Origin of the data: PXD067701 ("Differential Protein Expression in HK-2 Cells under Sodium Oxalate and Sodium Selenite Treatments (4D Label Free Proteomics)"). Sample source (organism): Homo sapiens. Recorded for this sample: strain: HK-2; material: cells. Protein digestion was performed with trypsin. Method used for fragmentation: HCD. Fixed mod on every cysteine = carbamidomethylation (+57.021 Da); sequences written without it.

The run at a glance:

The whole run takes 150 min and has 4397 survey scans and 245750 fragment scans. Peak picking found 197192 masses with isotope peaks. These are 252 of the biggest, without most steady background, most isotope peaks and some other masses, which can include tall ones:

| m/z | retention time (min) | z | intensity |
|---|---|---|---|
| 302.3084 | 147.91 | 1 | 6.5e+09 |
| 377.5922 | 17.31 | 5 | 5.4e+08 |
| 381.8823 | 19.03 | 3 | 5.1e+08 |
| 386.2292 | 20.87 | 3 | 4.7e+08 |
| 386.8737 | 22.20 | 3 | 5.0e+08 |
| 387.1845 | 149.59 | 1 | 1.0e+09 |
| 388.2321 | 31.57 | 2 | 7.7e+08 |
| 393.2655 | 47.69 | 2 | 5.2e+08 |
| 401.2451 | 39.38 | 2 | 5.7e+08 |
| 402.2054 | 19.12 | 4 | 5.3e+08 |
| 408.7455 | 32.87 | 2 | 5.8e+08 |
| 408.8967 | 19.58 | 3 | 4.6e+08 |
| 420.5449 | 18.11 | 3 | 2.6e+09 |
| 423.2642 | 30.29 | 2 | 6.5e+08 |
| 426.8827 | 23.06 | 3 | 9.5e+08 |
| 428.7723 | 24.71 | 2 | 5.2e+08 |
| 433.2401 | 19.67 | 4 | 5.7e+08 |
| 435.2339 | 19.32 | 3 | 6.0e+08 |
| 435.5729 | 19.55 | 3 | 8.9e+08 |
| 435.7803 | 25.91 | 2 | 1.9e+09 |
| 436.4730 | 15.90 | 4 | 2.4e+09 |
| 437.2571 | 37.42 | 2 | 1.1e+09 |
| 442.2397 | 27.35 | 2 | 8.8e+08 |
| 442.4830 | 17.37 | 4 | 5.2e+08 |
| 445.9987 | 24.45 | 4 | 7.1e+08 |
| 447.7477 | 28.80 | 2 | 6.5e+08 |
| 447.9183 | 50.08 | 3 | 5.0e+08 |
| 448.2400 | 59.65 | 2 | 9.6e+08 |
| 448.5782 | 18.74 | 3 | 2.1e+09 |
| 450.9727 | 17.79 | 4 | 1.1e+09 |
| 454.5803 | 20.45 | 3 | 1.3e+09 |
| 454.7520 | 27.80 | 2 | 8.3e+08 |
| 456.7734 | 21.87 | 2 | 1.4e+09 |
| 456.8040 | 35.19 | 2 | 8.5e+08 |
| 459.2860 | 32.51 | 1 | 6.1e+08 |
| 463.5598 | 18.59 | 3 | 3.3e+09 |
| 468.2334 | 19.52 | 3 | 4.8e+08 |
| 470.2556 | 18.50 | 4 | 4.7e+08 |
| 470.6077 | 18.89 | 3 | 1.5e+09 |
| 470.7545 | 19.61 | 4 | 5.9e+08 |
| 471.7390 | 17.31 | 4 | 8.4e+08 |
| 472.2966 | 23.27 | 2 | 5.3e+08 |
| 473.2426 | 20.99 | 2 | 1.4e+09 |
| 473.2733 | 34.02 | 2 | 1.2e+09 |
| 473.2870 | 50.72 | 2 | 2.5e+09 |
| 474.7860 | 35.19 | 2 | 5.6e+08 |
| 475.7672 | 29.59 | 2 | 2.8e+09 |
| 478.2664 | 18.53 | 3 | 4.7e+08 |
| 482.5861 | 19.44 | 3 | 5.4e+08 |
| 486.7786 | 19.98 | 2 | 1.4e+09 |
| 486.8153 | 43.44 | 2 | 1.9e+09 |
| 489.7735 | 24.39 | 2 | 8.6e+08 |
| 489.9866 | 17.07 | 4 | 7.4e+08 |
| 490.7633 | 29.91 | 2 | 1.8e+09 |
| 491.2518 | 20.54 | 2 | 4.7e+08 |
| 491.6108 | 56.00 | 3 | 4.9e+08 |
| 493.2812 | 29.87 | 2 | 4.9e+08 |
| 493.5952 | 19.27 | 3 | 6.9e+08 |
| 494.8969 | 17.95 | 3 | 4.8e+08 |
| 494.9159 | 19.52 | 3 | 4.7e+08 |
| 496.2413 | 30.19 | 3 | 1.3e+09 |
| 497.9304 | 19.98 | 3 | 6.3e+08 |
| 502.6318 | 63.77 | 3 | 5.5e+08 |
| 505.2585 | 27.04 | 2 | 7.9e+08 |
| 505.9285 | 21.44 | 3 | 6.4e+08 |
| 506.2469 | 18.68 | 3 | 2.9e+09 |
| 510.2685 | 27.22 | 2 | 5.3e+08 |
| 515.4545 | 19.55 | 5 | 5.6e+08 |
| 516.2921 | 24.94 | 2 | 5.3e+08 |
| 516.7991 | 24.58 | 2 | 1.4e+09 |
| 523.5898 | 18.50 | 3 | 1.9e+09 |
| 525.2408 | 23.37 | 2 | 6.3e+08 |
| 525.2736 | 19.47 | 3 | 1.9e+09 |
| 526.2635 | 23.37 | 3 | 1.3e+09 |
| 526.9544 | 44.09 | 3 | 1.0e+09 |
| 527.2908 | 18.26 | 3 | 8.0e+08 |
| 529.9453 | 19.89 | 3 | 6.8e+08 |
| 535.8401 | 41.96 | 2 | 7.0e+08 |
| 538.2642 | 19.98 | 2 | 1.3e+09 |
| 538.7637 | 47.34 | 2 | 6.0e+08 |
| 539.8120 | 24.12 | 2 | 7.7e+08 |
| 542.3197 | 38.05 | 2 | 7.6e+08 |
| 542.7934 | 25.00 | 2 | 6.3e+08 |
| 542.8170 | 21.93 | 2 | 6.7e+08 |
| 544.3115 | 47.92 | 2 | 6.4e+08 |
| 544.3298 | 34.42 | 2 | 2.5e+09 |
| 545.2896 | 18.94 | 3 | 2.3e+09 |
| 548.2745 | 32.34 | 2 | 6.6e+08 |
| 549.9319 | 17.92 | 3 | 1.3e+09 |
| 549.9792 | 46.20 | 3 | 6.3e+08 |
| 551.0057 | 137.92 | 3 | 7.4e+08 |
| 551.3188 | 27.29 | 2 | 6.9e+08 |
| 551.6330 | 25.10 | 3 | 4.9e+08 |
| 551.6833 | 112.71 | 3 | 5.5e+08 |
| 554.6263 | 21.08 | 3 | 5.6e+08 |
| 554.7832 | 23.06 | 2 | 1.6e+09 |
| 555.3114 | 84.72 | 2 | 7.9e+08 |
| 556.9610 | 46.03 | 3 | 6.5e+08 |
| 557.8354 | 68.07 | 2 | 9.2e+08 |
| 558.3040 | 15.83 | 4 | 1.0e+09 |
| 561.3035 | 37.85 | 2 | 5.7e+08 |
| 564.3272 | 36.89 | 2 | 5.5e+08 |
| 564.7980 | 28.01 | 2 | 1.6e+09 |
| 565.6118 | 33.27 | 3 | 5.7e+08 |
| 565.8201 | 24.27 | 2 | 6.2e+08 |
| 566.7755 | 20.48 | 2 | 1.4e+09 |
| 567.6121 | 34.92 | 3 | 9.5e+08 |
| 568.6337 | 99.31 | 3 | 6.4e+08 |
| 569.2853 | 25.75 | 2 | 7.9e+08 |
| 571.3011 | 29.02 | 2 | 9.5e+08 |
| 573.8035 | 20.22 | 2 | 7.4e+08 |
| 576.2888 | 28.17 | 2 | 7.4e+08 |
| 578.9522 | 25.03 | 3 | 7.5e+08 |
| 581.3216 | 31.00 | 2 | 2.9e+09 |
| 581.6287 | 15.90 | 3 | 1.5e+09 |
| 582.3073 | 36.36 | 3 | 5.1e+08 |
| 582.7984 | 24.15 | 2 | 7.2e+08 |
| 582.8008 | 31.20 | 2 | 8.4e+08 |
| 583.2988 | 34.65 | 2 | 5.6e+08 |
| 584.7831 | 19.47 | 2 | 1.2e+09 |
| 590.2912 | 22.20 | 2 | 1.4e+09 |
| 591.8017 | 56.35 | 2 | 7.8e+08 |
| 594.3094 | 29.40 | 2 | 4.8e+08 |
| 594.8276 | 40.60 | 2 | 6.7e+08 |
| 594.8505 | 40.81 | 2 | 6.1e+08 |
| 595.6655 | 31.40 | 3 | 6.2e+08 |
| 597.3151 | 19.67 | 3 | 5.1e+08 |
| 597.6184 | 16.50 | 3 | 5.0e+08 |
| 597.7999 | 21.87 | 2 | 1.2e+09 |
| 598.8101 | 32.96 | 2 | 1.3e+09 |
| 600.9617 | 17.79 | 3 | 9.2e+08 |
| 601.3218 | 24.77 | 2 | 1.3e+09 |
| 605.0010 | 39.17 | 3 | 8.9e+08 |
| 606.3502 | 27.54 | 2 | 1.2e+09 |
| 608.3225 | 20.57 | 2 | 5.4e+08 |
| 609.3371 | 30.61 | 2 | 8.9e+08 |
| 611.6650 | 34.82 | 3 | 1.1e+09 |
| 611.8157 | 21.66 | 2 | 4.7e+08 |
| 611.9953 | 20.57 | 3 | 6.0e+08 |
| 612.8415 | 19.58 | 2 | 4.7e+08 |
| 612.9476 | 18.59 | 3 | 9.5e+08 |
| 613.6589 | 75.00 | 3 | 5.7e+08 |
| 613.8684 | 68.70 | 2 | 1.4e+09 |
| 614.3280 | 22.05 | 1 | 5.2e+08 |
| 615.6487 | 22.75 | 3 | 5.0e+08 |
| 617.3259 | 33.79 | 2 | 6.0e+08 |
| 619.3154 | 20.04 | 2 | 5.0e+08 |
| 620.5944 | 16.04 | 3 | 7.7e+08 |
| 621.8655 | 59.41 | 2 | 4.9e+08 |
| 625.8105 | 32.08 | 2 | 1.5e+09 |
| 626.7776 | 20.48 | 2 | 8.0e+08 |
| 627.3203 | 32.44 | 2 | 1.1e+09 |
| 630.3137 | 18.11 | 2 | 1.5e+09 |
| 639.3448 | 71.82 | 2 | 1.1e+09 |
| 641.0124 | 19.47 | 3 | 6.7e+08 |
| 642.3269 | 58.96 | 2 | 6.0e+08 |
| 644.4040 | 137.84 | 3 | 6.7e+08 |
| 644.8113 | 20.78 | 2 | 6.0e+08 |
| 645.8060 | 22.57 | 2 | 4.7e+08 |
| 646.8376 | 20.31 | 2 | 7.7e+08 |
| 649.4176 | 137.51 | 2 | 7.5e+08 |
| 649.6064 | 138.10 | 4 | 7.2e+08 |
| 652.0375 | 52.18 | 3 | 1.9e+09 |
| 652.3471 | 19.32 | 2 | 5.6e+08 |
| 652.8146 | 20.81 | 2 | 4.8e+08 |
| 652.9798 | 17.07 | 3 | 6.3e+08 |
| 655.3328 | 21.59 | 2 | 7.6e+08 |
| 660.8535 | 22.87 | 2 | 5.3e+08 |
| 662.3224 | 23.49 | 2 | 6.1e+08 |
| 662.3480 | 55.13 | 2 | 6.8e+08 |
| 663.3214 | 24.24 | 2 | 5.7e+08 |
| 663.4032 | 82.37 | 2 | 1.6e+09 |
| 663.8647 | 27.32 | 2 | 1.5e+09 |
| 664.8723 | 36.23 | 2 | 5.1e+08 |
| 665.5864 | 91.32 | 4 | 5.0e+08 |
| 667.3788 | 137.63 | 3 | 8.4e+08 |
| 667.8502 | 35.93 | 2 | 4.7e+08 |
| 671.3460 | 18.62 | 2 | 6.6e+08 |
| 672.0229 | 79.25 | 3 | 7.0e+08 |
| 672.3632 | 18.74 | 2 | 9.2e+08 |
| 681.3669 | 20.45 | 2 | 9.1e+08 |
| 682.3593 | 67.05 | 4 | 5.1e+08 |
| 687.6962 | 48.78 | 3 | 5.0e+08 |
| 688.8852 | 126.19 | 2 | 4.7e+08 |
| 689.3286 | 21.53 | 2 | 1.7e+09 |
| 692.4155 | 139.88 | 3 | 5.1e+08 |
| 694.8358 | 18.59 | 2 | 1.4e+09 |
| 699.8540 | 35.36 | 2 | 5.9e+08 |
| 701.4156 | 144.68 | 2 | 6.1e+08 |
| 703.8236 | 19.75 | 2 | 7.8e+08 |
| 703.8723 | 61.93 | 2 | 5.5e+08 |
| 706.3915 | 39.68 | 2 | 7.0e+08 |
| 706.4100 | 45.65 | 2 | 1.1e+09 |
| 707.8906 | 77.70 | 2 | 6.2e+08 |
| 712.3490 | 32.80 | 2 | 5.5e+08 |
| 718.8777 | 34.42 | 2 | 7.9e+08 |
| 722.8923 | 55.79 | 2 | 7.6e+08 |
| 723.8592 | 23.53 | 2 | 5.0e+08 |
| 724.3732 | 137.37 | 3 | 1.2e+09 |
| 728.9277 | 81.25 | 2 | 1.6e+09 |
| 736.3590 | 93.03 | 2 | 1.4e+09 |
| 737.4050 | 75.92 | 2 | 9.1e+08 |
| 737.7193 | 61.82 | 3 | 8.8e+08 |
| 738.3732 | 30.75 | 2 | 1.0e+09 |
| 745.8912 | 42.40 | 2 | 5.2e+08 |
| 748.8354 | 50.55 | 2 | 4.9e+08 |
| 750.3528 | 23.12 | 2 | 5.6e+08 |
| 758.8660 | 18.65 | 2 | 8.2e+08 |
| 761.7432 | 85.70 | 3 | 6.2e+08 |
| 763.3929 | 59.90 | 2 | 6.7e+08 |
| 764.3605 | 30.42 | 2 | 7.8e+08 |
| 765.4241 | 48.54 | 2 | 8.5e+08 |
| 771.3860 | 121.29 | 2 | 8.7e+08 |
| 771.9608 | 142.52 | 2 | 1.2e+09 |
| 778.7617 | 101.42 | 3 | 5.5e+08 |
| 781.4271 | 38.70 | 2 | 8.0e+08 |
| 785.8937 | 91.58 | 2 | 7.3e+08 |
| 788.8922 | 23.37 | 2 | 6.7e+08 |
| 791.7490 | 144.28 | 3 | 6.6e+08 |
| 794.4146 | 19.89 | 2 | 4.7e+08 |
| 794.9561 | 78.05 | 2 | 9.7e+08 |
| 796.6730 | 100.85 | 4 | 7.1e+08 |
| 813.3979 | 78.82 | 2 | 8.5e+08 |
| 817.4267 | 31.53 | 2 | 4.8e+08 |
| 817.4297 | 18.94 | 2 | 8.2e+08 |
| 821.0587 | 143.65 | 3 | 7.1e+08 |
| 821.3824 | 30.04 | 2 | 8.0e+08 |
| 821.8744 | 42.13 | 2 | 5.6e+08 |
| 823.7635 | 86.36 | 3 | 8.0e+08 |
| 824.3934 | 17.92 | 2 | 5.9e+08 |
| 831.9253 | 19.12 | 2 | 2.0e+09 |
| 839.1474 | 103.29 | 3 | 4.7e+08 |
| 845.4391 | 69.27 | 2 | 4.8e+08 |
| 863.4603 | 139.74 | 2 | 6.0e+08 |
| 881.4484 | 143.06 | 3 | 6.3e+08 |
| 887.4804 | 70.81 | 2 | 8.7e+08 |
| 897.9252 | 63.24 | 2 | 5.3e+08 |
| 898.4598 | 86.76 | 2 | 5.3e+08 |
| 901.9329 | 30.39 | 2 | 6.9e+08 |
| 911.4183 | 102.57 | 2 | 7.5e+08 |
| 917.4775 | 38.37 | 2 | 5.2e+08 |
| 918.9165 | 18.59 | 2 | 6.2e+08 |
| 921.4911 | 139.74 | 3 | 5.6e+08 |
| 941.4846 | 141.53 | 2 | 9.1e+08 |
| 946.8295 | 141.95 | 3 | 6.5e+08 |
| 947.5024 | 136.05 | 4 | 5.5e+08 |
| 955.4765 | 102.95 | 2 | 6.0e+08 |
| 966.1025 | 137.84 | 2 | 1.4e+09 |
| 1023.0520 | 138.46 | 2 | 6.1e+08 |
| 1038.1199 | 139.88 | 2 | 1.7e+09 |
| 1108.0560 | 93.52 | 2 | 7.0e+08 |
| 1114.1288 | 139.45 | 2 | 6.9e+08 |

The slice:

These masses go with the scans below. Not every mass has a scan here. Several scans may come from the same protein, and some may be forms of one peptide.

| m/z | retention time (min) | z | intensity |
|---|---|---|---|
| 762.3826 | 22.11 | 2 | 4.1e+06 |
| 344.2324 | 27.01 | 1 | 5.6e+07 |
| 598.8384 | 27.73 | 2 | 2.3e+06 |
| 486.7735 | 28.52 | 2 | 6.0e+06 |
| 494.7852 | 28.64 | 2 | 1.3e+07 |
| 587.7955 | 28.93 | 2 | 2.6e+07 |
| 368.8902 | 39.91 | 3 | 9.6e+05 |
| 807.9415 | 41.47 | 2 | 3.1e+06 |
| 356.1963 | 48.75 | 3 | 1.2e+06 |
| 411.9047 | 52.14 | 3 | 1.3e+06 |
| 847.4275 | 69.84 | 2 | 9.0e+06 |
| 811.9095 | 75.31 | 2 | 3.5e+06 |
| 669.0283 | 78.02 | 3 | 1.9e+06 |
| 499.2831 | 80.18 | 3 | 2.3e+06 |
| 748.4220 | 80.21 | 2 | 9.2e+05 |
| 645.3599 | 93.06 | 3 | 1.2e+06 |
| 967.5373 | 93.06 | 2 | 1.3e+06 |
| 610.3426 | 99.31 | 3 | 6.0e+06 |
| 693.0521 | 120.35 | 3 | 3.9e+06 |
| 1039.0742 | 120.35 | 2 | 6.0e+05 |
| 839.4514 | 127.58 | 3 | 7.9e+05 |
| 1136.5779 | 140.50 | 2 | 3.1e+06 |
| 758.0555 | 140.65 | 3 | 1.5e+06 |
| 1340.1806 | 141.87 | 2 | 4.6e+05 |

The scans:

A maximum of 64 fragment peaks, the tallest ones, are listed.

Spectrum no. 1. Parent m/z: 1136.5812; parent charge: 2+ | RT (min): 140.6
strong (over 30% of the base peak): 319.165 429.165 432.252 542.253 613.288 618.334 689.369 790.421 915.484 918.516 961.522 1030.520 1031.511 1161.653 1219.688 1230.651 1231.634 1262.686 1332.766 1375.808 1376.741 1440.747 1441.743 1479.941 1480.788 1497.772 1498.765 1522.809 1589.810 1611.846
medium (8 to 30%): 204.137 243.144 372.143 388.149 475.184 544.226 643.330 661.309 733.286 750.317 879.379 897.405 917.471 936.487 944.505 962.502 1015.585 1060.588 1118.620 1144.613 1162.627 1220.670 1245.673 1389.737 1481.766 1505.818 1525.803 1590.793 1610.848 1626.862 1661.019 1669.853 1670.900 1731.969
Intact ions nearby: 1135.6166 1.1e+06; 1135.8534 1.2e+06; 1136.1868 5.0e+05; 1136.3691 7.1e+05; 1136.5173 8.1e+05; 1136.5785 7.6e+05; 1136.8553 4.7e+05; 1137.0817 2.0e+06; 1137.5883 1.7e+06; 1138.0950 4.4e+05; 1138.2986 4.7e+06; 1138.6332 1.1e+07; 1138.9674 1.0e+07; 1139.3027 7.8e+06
Best hit: DTNGSQFFITTVK(carb)TAWLDGK - good
From: Peptidyl-prolyl cis-trans isomerase B (PPIB, P23284)
What each peak is: y2 (204.137), y3 (319.165), y4 (432.252), y5 (618.334), y6 (689.369), y7 (790.421), y8 (961.522), y9 (1060.588), y10 (1161.653), y11 (1262.686), b4 (388.149), b5 (475.184), b7 (750.317), y8-NH3 (944.505), y10-NH3 (1144.613), y11-NH3 (1245.673), y13-NH3 (1505.818), y17-H2O 2+ (962.502), b7-NH3 (733.286), b8-H2O (879.379)

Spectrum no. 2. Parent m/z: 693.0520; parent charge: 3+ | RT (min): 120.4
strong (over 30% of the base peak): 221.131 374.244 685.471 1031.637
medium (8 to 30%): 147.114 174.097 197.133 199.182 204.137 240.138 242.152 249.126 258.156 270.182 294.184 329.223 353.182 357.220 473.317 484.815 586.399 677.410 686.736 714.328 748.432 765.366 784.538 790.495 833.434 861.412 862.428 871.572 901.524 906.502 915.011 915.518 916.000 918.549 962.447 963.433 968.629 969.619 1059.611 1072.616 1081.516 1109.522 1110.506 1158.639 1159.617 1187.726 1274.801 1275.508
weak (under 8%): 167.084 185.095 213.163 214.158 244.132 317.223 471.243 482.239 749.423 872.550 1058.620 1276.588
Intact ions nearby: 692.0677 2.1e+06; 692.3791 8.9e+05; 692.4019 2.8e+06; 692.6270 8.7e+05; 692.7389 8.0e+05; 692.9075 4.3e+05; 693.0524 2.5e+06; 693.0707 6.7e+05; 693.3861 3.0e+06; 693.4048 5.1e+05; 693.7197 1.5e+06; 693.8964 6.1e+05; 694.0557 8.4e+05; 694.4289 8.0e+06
Best hit: TFYGLHQDFPSVVLVGLGK - firm
From: Cytosol aminopeptidase (LAP3, P28838)
What each peak is: y1 (147.114), y2 (204.137), y3 (317.223), y4 (374.244), y5 (473.317), y6 (586.399), y7 (685.471), y8 (784.538), y9 (871.572), y10 (968.629), y10 2+ (484.815), y14 2+ (748.432), y17 2+ (915.011), b2 (249.126), b8 (962.447), b9 (1109.522), y4-NH3 (357.220), y17-NH3 2+ (906.502), b11-NH3 (1276.588), a2 (221.131), a9 (1081.516), int. PS-H2O (167.084), int. PS (185.095), int. VL (213.163), int. LVG (270.182), int. YGLH (471.243), y17 2+ isotope (915.518)

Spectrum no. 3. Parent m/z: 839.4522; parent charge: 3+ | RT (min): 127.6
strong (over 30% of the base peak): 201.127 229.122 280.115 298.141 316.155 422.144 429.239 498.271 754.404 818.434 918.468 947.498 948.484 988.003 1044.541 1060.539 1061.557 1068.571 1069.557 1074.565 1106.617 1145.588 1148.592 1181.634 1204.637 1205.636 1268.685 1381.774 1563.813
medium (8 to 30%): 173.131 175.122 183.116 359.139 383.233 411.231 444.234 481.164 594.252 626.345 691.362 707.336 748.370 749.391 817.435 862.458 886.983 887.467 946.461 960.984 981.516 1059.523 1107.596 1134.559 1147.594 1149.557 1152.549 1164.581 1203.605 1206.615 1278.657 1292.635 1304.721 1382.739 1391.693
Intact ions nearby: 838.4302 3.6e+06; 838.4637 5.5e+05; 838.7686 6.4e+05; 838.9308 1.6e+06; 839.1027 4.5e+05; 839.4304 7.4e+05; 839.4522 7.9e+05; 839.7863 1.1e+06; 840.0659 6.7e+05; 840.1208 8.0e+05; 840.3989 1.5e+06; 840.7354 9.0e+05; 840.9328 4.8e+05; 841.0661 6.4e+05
Best hit: LDSLLSDYDILSLSNIQQHSVR - firm
From: Disintegrin and metalloproteinase domain-containing protein 17 (ADAM17, P78536)
What each peak is: y1 (175.122), y4 (498.271), y5 (626.345), y6 (754.404), y8 (981.516), y9 (1068.571), y10 (1181.634), y11 (1268.685), y12 (1381.774), y15 2+ (886.983), y17 2+ (988.003), y18 2+ (1044.541), b2 (229.122), b3 (316.155), b4 (429.239), b3-H2O (298.141), b4-H2O (411.231), b19-H2O 2+ (1069.557), a2 (201.127), int. SDYD (481.164)

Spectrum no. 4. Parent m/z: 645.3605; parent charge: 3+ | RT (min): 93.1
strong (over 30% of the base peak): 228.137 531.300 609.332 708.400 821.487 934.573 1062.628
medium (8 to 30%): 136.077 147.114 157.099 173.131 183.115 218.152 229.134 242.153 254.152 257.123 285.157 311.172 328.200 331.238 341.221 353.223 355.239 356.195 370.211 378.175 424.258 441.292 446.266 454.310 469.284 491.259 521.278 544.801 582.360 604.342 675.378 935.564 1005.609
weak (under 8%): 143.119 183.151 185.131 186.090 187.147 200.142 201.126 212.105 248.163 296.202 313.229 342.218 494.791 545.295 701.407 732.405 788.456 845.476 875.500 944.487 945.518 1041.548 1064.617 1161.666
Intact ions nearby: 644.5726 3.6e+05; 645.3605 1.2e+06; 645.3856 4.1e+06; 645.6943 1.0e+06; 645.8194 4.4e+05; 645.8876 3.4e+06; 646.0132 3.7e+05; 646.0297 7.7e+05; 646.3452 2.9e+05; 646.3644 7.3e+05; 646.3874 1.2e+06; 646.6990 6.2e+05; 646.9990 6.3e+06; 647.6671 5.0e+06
Best hit: QPPLVTGISPNEGIPWTK - good
From: Exocyst complex component 2 (EXOC2, Q96KP1)
What each peak is: y1 (147.114), y2 (248.163), y4 (531.300), y6 (701.407), y8 (944.487), y9 (1041.548), y9 2+ (521.278), b9-H2O (875.500)
Another precursor seems to contribute: GAVGALLVYDIAK/2 at m/z 645.39, with y2 (218.152), b3 (228.137), b4 (285.157), y3 (331.238), b5 (356.195), y4 (446.266), b6 (469.284), y5 (609.332), y6 (708.400), y7 (821.487), y8 (934.573), y9 (1005.609), y10 (1062.628)

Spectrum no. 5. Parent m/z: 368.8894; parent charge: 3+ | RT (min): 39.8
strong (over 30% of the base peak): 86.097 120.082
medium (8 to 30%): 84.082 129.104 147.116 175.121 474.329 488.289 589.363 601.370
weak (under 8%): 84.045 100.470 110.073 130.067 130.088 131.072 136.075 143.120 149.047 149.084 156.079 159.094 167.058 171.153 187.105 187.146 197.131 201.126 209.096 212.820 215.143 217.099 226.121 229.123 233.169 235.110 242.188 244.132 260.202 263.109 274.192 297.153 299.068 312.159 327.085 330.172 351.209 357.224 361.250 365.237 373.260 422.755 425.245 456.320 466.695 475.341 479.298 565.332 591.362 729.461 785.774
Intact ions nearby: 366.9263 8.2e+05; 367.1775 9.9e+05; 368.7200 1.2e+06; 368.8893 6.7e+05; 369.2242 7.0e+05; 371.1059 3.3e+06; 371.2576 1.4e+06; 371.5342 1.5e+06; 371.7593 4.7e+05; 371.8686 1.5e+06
Best hit: FLDKLDVVR - firm
From: 26S proteasome non-ATPase regulatory subunit 3 (PSMD3, O43242)
What each peak is: y1 (175.121), y2 (274.192), y3 (373.260), y4 (488.289), y5 (601.370), y6 (729.461), y6 2+ (365.237), y7 2+ (422.755), y8 2+ (479.298), b4-NH3 2+ (244.132), a2 (233.169), int. LD-CO (201.126), int. LD (229.123), int. KL (242.188), immonium K-NH3 (84.082), immonium L/I (86.097), immonium F (120.082)

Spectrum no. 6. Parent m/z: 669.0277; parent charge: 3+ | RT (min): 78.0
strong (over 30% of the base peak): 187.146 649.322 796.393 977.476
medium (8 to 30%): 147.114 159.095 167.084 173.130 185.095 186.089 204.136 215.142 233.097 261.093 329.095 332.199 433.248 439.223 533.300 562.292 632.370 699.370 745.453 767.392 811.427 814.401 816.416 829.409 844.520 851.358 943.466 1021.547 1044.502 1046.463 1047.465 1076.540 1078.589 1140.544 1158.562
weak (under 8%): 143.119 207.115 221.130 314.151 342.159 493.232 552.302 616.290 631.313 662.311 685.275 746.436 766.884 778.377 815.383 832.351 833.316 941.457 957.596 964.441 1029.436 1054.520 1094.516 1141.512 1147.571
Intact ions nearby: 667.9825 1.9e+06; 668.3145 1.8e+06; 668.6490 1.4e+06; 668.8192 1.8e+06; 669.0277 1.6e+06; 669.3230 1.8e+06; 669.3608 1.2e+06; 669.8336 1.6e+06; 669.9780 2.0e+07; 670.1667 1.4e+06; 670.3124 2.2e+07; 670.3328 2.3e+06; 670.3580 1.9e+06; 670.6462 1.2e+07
Best hit: ANQTSVGCTQLVLVEGLSK via the M+1 peak - good
From: Mitochondrial tRNA methylthiotransferase CDK5RAP1 (CDK5RAP1, Q96SZ6)
What each peak is: y1 (147.114), y5 (533.300), y6 (632.370), y7 (745.453), y8 (844.520), b2 (186.089), b3 (314.151), b10 (1047.465)

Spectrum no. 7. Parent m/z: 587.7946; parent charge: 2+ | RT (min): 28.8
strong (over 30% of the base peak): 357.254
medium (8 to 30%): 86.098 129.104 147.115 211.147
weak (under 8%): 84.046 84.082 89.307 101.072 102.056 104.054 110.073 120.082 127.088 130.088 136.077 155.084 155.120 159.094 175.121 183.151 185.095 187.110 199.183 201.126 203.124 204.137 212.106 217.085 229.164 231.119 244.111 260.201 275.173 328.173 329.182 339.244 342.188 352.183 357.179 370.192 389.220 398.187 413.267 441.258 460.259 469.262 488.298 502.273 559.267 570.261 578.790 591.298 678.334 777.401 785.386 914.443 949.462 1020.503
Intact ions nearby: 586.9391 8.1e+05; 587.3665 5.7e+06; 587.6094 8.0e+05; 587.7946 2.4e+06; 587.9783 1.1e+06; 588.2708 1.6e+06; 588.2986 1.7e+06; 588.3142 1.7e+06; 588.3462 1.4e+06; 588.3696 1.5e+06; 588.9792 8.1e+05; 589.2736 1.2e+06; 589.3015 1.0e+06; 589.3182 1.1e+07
Best hit: GPGWVSMANAGK - firm
From: Peptidyl-prolyl cis-trans isomerase B (PPIB, P23284)
What each peak is: y1 (147.115), y2 (204.137), y3 (275.173), y4 (389.220), y5 (460.259), y6 (591.298), y7 (678.334), y8 (777.401), y10 (1020.503), b2 (155.084), b3 (212.106), b4 (398.187), y1-H2O (129.104), y1-NH3 (130.088), y2-NH3 (187.110), a2 (127.088), a4 (370.192), parent-H2O 2+ (578.790), immonium K-NH3 (84.082), immonium M (104.054), immonium W (159.094)

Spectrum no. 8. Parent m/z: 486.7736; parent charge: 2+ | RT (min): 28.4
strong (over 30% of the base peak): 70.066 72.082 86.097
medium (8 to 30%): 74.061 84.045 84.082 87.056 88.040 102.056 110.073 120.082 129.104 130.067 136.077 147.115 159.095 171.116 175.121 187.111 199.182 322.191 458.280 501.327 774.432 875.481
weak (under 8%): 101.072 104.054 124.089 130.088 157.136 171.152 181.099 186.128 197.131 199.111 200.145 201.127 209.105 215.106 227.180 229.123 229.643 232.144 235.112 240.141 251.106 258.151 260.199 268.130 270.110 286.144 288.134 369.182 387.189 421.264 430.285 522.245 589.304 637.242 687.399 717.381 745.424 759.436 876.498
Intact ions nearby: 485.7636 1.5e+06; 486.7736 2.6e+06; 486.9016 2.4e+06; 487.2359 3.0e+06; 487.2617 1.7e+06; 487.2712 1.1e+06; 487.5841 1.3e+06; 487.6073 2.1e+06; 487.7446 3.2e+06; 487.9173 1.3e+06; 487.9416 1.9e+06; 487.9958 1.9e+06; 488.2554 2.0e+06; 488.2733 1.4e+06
Best hit: PTSWAAIAR - fair
From: YTH domain-containing family protein 3 (YTHDF3, Q7Z739), if the peptide is right
What each peak is: y1 (175.121), y4 (430.285), y5 (501.327), y6 (687.399), y7 (774.432), y8 (875.481), b2 (199.111), b3 (286.144), b2-H2O (181.099), b3-H2O (268.130), a2 (171.116), a3 (258.151), immonium P (70.066), immonium T (74.061), immonium L/I (86.097), immonium W (159.095)

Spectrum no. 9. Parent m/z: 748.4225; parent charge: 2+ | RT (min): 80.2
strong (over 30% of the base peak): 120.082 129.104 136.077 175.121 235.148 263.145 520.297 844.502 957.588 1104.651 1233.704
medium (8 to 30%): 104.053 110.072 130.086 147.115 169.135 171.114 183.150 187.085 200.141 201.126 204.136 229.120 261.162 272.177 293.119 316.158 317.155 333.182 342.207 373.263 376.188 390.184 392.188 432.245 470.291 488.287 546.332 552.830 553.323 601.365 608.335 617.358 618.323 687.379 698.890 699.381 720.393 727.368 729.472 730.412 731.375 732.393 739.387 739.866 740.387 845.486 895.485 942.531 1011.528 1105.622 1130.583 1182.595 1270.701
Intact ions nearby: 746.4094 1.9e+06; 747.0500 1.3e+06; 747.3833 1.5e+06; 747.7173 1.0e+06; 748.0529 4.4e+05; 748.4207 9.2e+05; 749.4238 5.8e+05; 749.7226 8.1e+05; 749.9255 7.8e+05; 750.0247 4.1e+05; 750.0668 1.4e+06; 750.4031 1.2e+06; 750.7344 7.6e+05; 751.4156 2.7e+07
Against scan 5, the neutral mass is about 391.18 Da heavier. The peaks in common include scan 5's y1, y3, y4 and y6.
Best hit: VYEFLDKLDVVR - firm
From: 26S proteasome non-ATPase regulatory subunit 3 (PSMD3, O43242)
What each peak is: y1 (175.121), y3 (373.263), y4 (488.287), y6 (729.472), y7 (844.502), y8 (957.588), y9 (1104.651), y9 2+ (552.830), y10 (1233.704), y10 2+ (617.358), y11 2+ (698.890), b2 (263.145), b3 (392.188), y8-H2O 2+ (470.291), a2 (235.148), int. LD-CO (201.126), int. LD (229.120), int. FL (261.162), int. YE (293.119), immonium F (120.082), immonium Y (136.077)

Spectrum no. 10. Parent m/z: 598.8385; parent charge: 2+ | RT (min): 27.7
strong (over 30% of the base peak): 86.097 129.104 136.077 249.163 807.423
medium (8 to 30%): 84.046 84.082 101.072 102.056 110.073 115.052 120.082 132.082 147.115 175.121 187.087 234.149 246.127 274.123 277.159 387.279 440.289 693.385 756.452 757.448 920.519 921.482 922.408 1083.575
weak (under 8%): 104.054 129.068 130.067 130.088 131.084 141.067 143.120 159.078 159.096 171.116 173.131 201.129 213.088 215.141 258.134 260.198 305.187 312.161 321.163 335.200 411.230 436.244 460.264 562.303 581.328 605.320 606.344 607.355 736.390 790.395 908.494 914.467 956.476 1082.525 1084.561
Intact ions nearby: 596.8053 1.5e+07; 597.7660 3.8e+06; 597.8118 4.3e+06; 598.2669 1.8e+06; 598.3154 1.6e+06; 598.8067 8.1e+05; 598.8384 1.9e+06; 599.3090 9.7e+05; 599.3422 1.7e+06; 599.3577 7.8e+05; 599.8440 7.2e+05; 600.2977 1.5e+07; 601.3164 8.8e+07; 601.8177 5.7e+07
Best hit: IYLNSGLTSTK - firm
From: Disintegrin and metalloproteinase domain-containing protein 17 (ADAM17, P78536)
What each peak is: y1 (147.115), y3 (335.200), y4 (436.244), y6 (606.344), y7 (693.385), y8 (807.423), y9 (920.519), y10 (1083.575), b2 (277.159), y1-H2O (129.104), y1-NH3 (130.088), y8-NH3 (790.395), a2 (249.163), int. GL-CO (143.120), int. GL (171.116), int. LT (215.141), immonium K-NH3 (84.082), immonium L/I (86.097), immonium Y (136.077)

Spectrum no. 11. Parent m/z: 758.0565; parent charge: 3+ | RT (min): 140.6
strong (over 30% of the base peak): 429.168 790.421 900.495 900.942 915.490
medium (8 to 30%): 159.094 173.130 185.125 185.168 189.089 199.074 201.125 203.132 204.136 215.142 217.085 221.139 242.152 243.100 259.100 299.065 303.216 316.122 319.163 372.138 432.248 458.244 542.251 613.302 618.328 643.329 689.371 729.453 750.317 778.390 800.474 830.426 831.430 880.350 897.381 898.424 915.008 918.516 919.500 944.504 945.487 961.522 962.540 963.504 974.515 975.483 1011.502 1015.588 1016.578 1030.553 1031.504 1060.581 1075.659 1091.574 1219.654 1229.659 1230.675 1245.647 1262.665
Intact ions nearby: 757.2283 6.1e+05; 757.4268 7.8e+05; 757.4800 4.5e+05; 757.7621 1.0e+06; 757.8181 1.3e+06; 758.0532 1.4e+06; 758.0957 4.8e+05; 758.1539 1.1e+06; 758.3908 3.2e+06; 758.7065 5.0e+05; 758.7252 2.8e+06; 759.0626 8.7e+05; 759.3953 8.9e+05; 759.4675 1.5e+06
Same neutral mass as scan 1, at another charge and at about the same time. Shared peaks include scan 1's y3, y4, y5, y6, y7, y8, y9 and y11.
Best hit: DTNGSQFFITTVK(carb)TAWLDGK - good
From: Peptidyl-prolyl cis-trans isomerase B (PPIB, P23284)
What each peak is: y2 (204.136), y3 (319.163), y4 (432.248), y5 (618.328), y6 (689.371), y7 (790.421), y8 (961.522), y9 (1060.581), y11 (1262.665), b2 (217.085), b7 (750.317), b8 (897.381), y8-NH3 (944.504), y11-NH3 (1245.647), b2-H2O (199.074), b8-NH3 (880.350), a2 (189.089), immonium W (159.094)

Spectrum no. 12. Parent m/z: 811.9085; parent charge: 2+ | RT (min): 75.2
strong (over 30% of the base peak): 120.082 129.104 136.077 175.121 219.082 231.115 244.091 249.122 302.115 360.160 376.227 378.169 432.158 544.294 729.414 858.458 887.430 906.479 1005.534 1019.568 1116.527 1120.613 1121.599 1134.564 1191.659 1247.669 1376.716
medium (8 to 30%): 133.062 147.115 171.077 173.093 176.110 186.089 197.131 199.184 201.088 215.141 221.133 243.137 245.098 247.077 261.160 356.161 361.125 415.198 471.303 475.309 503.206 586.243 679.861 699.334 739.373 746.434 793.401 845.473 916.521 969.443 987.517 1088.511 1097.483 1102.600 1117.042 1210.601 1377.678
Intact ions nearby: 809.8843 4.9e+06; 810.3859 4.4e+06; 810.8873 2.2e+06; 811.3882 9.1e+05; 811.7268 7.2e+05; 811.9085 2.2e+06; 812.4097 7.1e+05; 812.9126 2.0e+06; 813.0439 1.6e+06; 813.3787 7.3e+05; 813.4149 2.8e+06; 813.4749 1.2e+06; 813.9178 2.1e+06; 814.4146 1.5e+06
Best hit: DMGGAATICSAIVSAAK - firm
From: Cytosol aminopeptidase (LAP3, P28838)
What each peak is: y1 (147.115), y4 (376.227), y8 (746.434), y9 (906.479), y10 (1019.568), y11 (1120.613), y12 (1191.659), y15 (1376.716), b2 (247.077), b4 (361.125), b5 (432.158), b6 (503.206), y1-H2O (129.104), y8-NH3 (729.414), y11-H2O (1102.600), y15-H2O 2+ (679.861), b7-H2O (586.243), a2 (219.082), int. GGA (186.089)

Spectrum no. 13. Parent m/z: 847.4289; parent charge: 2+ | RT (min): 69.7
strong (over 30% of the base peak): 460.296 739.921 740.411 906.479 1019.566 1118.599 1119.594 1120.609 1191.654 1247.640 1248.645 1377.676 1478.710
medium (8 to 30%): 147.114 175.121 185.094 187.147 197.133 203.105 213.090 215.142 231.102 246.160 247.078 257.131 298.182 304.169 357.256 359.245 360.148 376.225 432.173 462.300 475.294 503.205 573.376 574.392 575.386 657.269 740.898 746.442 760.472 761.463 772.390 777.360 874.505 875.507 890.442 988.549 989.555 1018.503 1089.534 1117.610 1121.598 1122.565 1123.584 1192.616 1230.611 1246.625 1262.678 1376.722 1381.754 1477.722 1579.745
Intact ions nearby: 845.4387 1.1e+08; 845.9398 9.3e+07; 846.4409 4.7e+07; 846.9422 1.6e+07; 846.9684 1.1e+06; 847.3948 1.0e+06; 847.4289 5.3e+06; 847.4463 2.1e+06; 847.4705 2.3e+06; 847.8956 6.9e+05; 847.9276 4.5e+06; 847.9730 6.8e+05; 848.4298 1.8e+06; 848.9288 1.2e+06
Against scan 12, the neutral mass is about 71.04 Da heavier. Recurring here: scan 12's y1, y4, y8, y9, y10, y11, y12 and y15. Shifted by that mass: that scan's b5 to 503.205 (b6 here).
Best hit: ADMGGAATICSAIVSAAK - firm
From: Cytosol aminopeptidase (LAP3, P28838)
What each peak is: y1 (147.114), y4 (376.225), y5 (475.294), y8 (746.442), y9 (906.479), y10 (1019.566), y11 (1120.609), y12 (1191.654), y13 (1262.678), y15 (1376.722), b6 (503.205), b8-H2O (657.269)

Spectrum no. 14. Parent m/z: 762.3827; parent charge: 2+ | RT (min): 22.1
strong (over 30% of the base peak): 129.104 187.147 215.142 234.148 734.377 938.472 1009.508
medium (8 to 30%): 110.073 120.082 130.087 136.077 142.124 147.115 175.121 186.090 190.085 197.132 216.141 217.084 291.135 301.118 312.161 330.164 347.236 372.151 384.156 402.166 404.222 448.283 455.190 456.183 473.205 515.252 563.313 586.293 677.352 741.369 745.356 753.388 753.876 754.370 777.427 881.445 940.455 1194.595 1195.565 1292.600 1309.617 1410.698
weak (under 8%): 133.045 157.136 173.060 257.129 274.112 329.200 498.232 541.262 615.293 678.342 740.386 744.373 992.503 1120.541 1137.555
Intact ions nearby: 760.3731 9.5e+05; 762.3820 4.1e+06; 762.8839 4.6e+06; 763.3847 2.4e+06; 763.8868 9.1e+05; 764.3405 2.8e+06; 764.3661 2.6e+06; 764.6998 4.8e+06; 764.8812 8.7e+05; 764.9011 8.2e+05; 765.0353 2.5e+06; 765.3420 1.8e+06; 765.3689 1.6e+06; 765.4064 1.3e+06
Best hit: ITDGQAGFGNDTLSK - firm
From: YTH domain-containing family protein 3 (YTHDF3, Q7Z739)
What each peak is: y1 (147.115), y2 (234.148), y3 (347.236), y4 (448.283), y5 (563.313), y6 (677.352), y7 (734.377), y8 (881.445), y9 (938.472), y10 (1009.508), y11 (1137.555), y12 (1194.595), y13 (1309.617), b2 (215.142), b5 (515.252), b6 (586.293), y1-H2O (129.104), y1-NH3 (130.087), y11-NH3 (1120.541), y13-NH3 (1292.600), b2-H2O (197.132), b3-H2O (312.161), b5-NH3 (498.232), a2 (187.147), parent-NH3 2+ (753.876), int. DG (173.060), int. GQ (186.090), int. TD (217.084), int. GQA (257.129), int. DGQ (301.118), int. TDGQ (402.166), immonium F (120.082)

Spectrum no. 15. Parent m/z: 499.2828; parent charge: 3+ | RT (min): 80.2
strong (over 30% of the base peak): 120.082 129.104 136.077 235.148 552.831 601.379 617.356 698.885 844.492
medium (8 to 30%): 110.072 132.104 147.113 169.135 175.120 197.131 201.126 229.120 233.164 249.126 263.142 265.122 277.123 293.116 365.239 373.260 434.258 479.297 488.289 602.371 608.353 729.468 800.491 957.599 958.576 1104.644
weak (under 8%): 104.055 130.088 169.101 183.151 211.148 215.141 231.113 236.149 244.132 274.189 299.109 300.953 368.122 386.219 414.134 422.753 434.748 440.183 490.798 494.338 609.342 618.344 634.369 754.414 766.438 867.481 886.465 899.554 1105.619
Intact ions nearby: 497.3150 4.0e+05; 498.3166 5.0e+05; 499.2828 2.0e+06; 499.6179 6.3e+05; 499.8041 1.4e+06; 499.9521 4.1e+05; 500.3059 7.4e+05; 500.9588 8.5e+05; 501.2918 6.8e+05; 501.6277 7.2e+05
The same neutral mass as scan 9, in a different charge state and at about the same time. Recurring here: scan 9's y3, y4, y6, y7, y9, y9 2+, y10 2+ and y11 2+.
Best hit: VYEFLDKLDVVR - firm
From: 26S proteasome non-ATPase regulatory subunit 3 (PSMD3, O43242)
What each peak is: y1 (175.120), y2 (274.189), y3 (373.260), y4 (488.289), y5 (601.379), y6 (729.468), y6 2+ (365.239), y7 (844.492), y7 2+ (422.753), y8 2+ (479.297), y9 (1104.644), y9 2+ (552.831), y10 2+ (617.356), y11 2+ (698.885), b2 (263.142), y10-H2O 2+ (608.353), a2 (235.148), int. LD-CO (201.126), int. LD (229.120), int. DK (244.132), int. EF-CO (249.126), int. YE-CO (265.122), int. EF (277.123), int. YE (293.116), int. YEF (440.183), immonium F (120.082), immonium Y (136.077)

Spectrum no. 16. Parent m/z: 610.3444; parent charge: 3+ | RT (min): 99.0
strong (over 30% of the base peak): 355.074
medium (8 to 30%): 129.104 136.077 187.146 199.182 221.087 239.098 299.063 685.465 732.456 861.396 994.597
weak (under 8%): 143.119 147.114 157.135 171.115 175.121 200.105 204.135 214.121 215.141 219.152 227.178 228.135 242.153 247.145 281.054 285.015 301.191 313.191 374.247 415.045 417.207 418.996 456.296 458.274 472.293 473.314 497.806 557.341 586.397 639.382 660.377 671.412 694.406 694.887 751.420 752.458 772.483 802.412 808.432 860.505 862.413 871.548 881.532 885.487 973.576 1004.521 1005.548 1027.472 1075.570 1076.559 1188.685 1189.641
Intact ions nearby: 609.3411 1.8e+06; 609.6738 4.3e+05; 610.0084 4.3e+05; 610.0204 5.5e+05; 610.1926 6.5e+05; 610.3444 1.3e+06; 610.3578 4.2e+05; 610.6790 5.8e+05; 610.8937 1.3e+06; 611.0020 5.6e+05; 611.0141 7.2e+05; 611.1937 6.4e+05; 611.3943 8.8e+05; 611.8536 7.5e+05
Compared with scan 2, the neutral mass is about 248.12 Da lighter. Recurring here: that scan's y1, y2, y4, y5, y6 and y7. Shifted by that mass: that scan's b9 to 861.396 (b7 here).
Best hit: YGLHQDFPSVVLVGLGK - good
From: Cytosol aminopeptidase (LAP3, P28838)
What each peak is: y1 (147.114), y2 (204.135), y4 (374.247), y5 (473.314), y6 (586.397), y7 (685.465), b7 (861.396), y1-H2O (129.104), b9-H2O (1027.472), immonium Y (136.077)

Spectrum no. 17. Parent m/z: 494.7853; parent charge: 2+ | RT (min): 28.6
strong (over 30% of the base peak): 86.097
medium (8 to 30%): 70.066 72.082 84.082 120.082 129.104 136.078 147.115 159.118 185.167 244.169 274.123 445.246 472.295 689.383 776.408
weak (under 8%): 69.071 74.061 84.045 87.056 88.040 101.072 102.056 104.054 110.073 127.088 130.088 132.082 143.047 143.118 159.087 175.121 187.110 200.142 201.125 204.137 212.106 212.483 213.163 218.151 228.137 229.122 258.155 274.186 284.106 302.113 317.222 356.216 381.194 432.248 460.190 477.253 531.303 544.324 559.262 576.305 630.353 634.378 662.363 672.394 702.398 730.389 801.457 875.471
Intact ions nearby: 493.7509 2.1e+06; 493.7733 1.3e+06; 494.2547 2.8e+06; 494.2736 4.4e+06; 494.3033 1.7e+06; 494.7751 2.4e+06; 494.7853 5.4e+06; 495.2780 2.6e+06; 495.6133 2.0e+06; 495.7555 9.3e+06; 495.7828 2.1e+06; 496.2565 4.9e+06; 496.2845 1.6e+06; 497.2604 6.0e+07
Best hit: IVNMVDVAK - firm
From: Eukaryotic translation initiation factor 5 (EIF5, P55010)
What each peak is: y1 (147.115), y2 (218.151), y3 (317.222), y4 (432.248), y6 (662.363), y7 (776.408), y8 (875.471), b2 (213.163), y1-H2O (129.104), y1-NH3 (130.088), y2-H2O (200.142), y2-NH3 (201.125), a2 (185.167), int. NMVD (460.190), immonium V (72.082), immonium K-NH3 (84.082), immonium L/I (86.097), immonium N (87.056), immonium D (88.040), immonium M (104.054)

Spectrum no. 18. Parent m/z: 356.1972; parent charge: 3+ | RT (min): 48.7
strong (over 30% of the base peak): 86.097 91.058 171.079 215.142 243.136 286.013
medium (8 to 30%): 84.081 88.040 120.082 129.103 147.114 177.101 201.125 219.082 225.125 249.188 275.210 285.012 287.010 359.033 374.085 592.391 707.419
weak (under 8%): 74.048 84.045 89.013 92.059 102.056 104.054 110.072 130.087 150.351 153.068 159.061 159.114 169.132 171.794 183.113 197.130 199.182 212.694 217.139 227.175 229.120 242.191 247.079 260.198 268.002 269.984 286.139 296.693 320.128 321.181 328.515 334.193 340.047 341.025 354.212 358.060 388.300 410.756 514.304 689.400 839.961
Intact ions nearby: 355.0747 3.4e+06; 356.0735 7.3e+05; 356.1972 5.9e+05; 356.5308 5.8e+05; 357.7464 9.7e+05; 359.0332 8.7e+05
Best hit: DMLDGFIKK - fair
From: Eukaryotic translation initiation factor 5 (EIF5, P55010), if the peptide is right
What each peak is: y1 (147.114), y2 (275.210), y3 (388.300), y5 (592.391), y5 2+ (296.693), y6 (707.419), y6 2+ (354.212), y7 2+ (410.756), b2 (247.079), y1-H2O (129.103), y1-NH3 (130.087), y6-H2O (689.400), a1 (88.040), a2 (219.082), int. DGF (320.128), immonium K-NH3 (84.081), immonium L/I (86.097), immonium M (104.054), immonium F (120.082)

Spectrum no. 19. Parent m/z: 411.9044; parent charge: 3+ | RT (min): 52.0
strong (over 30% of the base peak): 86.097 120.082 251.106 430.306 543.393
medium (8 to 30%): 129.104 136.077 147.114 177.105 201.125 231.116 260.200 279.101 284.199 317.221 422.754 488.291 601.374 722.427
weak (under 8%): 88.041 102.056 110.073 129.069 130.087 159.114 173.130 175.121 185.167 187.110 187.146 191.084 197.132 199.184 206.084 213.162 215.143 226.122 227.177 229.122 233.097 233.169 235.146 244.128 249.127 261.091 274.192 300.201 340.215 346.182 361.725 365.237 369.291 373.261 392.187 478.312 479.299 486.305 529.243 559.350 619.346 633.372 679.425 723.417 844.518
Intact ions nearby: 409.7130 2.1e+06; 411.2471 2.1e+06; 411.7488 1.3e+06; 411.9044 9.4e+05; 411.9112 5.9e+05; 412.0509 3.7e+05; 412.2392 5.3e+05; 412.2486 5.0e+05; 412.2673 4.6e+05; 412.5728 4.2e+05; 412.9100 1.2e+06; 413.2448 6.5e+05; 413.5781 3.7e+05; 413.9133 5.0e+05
Compared with scan 5, this peptide measures about 129.05 Da heavier. Shared peaks include scan 5's y1, y2, y3, y4, y5, y6 2+, y7 2+ and y8 2+.
Best hit: EFLDKLDVVR - firm
From: 26S proteasome non-ATPase regulatory subunit 3 (PSMD3, O43242)
What each peak is: y1 (175.121), y2 (274.192), y3 (373.261), y4 (488.291), y5 (601.374), y6 2+ (365.237), y7 2+ (422.754), y8 2+ (479.299), a1 (102.056), a2 (249.127), immonium L/I (86.097), immonium D (88.041), immonium F (120.082)

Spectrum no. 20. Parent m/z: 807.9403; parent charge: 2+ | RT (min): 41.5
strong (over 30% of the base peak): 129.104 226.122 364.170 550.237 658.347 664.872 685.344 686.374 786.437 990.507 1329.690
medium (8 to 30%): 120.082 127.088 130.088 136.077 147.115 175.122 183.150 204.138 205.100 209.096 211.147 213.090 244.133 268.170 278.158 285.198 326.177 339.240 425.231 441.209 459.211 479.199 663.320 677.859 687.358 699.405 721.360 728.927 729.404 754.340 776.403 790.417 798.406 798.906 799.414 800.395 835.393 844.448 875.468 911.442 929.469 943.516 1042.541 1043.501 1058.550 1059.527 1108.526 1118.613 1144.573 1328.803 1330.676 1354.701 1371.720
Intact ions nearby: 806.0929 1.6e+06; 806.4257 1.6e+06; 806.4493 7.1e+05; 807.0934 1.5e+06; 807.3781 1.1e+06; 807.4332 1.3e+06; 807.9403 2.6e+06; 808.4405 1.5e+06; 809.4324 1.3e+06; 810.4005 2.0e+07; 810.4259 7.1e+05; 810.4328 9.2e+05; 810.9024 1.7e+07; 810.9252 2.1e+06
Best hit: DKPLK(carb)DVIIADCGK - fair; alternatively DK(carb)PLKDVIIADCGK - speculative
Too few site-determining ions to place the modification firmly.
From: Peptidyl-prolyl cis-trans isomerase B (PPIB, P23284)
What each peak is under the best match: y1 (147.115), y2 (204.138), y3 (364.170), y4 (479.199), y5 (550.237), y6 (663.320), y7 (776.403), y8 (875.468), y9 (990.507), y12 2+ (686.374), b2 (244.133), y1-H2O (129.104), y1-NH3 (130.088), y10-NH3 (1144.573), y12-NH3 (1354.701), y12-NH3 2+ (677.859), b2-H2O (226.122), parent-NH3 2+ (799.414)

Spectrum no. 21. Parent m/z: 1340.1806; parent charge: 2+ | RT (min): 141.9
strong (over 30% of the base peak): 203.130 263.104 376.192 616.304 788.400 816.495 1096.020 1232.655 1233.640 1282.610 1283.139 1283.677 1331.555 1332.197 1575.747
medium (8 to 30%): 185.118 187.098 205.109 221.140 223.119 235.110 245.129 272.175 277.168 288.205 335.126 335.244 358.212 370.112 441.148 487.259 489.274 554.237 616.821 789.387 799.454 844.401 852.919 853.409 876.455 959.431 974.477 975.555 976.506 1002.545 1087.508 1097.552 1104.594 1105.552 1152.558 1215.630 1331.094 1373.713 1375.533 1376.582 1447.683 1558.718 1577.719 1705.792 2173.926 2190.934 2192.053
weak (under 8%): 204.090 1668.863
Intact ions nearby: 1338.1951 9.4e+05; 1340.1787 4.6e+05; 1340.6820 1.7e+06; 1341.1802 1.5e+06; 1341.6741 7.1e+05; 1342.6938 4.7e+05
Best hit: DFLLPFLEEPMDTEADLQFRPR - good
From: 26S proteasome non-ATPase regulatory subunit 3 (PSMD3, O43242)
What each peak is: y2 (272.175), y6 (816.495), y8 (1002.545), y10 (1232.655), y13 (1575.747), y13 2+ (788.400), y14 2+ (852.919), y18 2+ (1096.020), y19 2+ (1152.558), b2 (263.104), b3 (376.192), b4 (489.274), b12 (1447.683), y6-NH3 (799.454), y10-NH3 (1215.630), y13-NH3 (1558.718), y14-NH3 2+ (844.401), y18-NH3 2+ (1087.508), a2 (235.110), int. LPF (358.212), int. PFLE (487.259), int. PFLEE (616.304)

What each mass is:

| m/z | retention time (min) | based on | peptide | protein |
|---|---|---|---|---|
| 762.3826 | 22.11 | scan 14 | ITDGQAGFGNDTLSK | YTHDF3 |
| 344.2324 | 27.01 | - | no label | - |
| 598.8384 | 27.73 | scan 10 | IYLNSGLTSTK | ADAM17 |
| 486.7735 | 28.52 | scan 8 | PTSWAAIAR (uncertain) | YTHDF3, if the peptide is right |
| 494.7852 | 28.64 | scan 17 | IVNMVDVAK | EIF5 |
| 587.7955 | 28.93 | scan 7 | GPGWVSMANAGK | PPIB |
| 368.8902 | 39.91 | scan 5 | FLDKLDVVR | PSMD3 |
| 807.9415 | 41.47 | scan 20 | DKPLK(carb)DVIIADCGK (site uncertain) | PPIB |
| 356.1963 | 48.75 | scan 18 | DMLDGFIKK (uncertain) | EIF5, if the peptide is right |
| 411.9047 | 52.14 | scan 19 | EFLDKLDVVR | PSMD3 |
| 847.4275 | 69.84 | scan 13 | ADMGGAATICSAIVSAAK | LAP3 |
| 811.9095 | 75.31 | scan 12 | DMGGAATICSAIVSAAK | LAP3 |
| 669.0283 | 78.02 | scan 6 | ANQTSVGCTQLVLVEGLSK via the M+1 peak | CDK5RAP1 |
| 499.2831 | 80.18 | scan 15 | VYEFLDKLDVVR | PSMD3 |
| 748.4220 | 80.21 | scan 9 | VYEFLDKLDVVR | PSMD3 |
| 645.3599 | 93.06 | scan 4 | QPPLVTGISPNEGIPWTK | EXOC2 |
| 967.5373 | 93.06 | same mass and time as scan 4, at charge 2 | QPPLVTGISPNEGIPWTK | EXOC2 |
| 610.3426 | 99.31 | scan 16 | YGLHQDFPSVVLVGLGK | LAP3 |
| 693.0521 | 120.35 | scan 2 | TFYGLHQDFPSVVLVGLGK | LAP3 |
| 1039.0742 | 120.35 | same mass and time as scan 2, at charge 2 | TFYGLHQDFPSVVLVGLGK | LAP3 |
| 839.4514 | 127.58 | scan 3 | LDSLLSDYDILSLSNIQQHSVR | ADAM17 |
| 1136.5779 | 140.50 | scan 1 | DTNGSQFFITTVK(carb)TAWLDGK | PPIB |
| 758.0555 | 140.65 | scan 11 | DTNGSQFFITTVK(carb)TAWLDGK | PPIB |
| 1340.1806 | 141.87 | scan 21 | DFLLPFLEEPMDTEADLQFRPR | PSMD3 |

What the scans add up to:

- Scans 1, 7, 11 and 20: 3 peptides of Peptidyl-prolyl cis-trans isomerase B (PPIB, P23284). These scans cover residues 134-165 and 191-204 of its 216 residues.
- Scans 2, 12, 13 and 16: 4 peptides of Cytosol aminopeptidase (LAP3, P28838). These scans cover residues 85-103 and 304-321 of its 519 residues.
- Scans 3 and 10: 2 peptides of Disintegrin and metalloproteinase domain-containing protein 17 (ADAM17, P78536). These scans cover residues 35-56 and 378-388 of its 824 residues.
- Scans 5, 9, 15, 19 and 21: 4 peptides of 26S proteasome non-ATPase regulatory subunit 3 (PSMD3, O43242). These scans cover residues 129-150 and 217-228 of its 534 residues.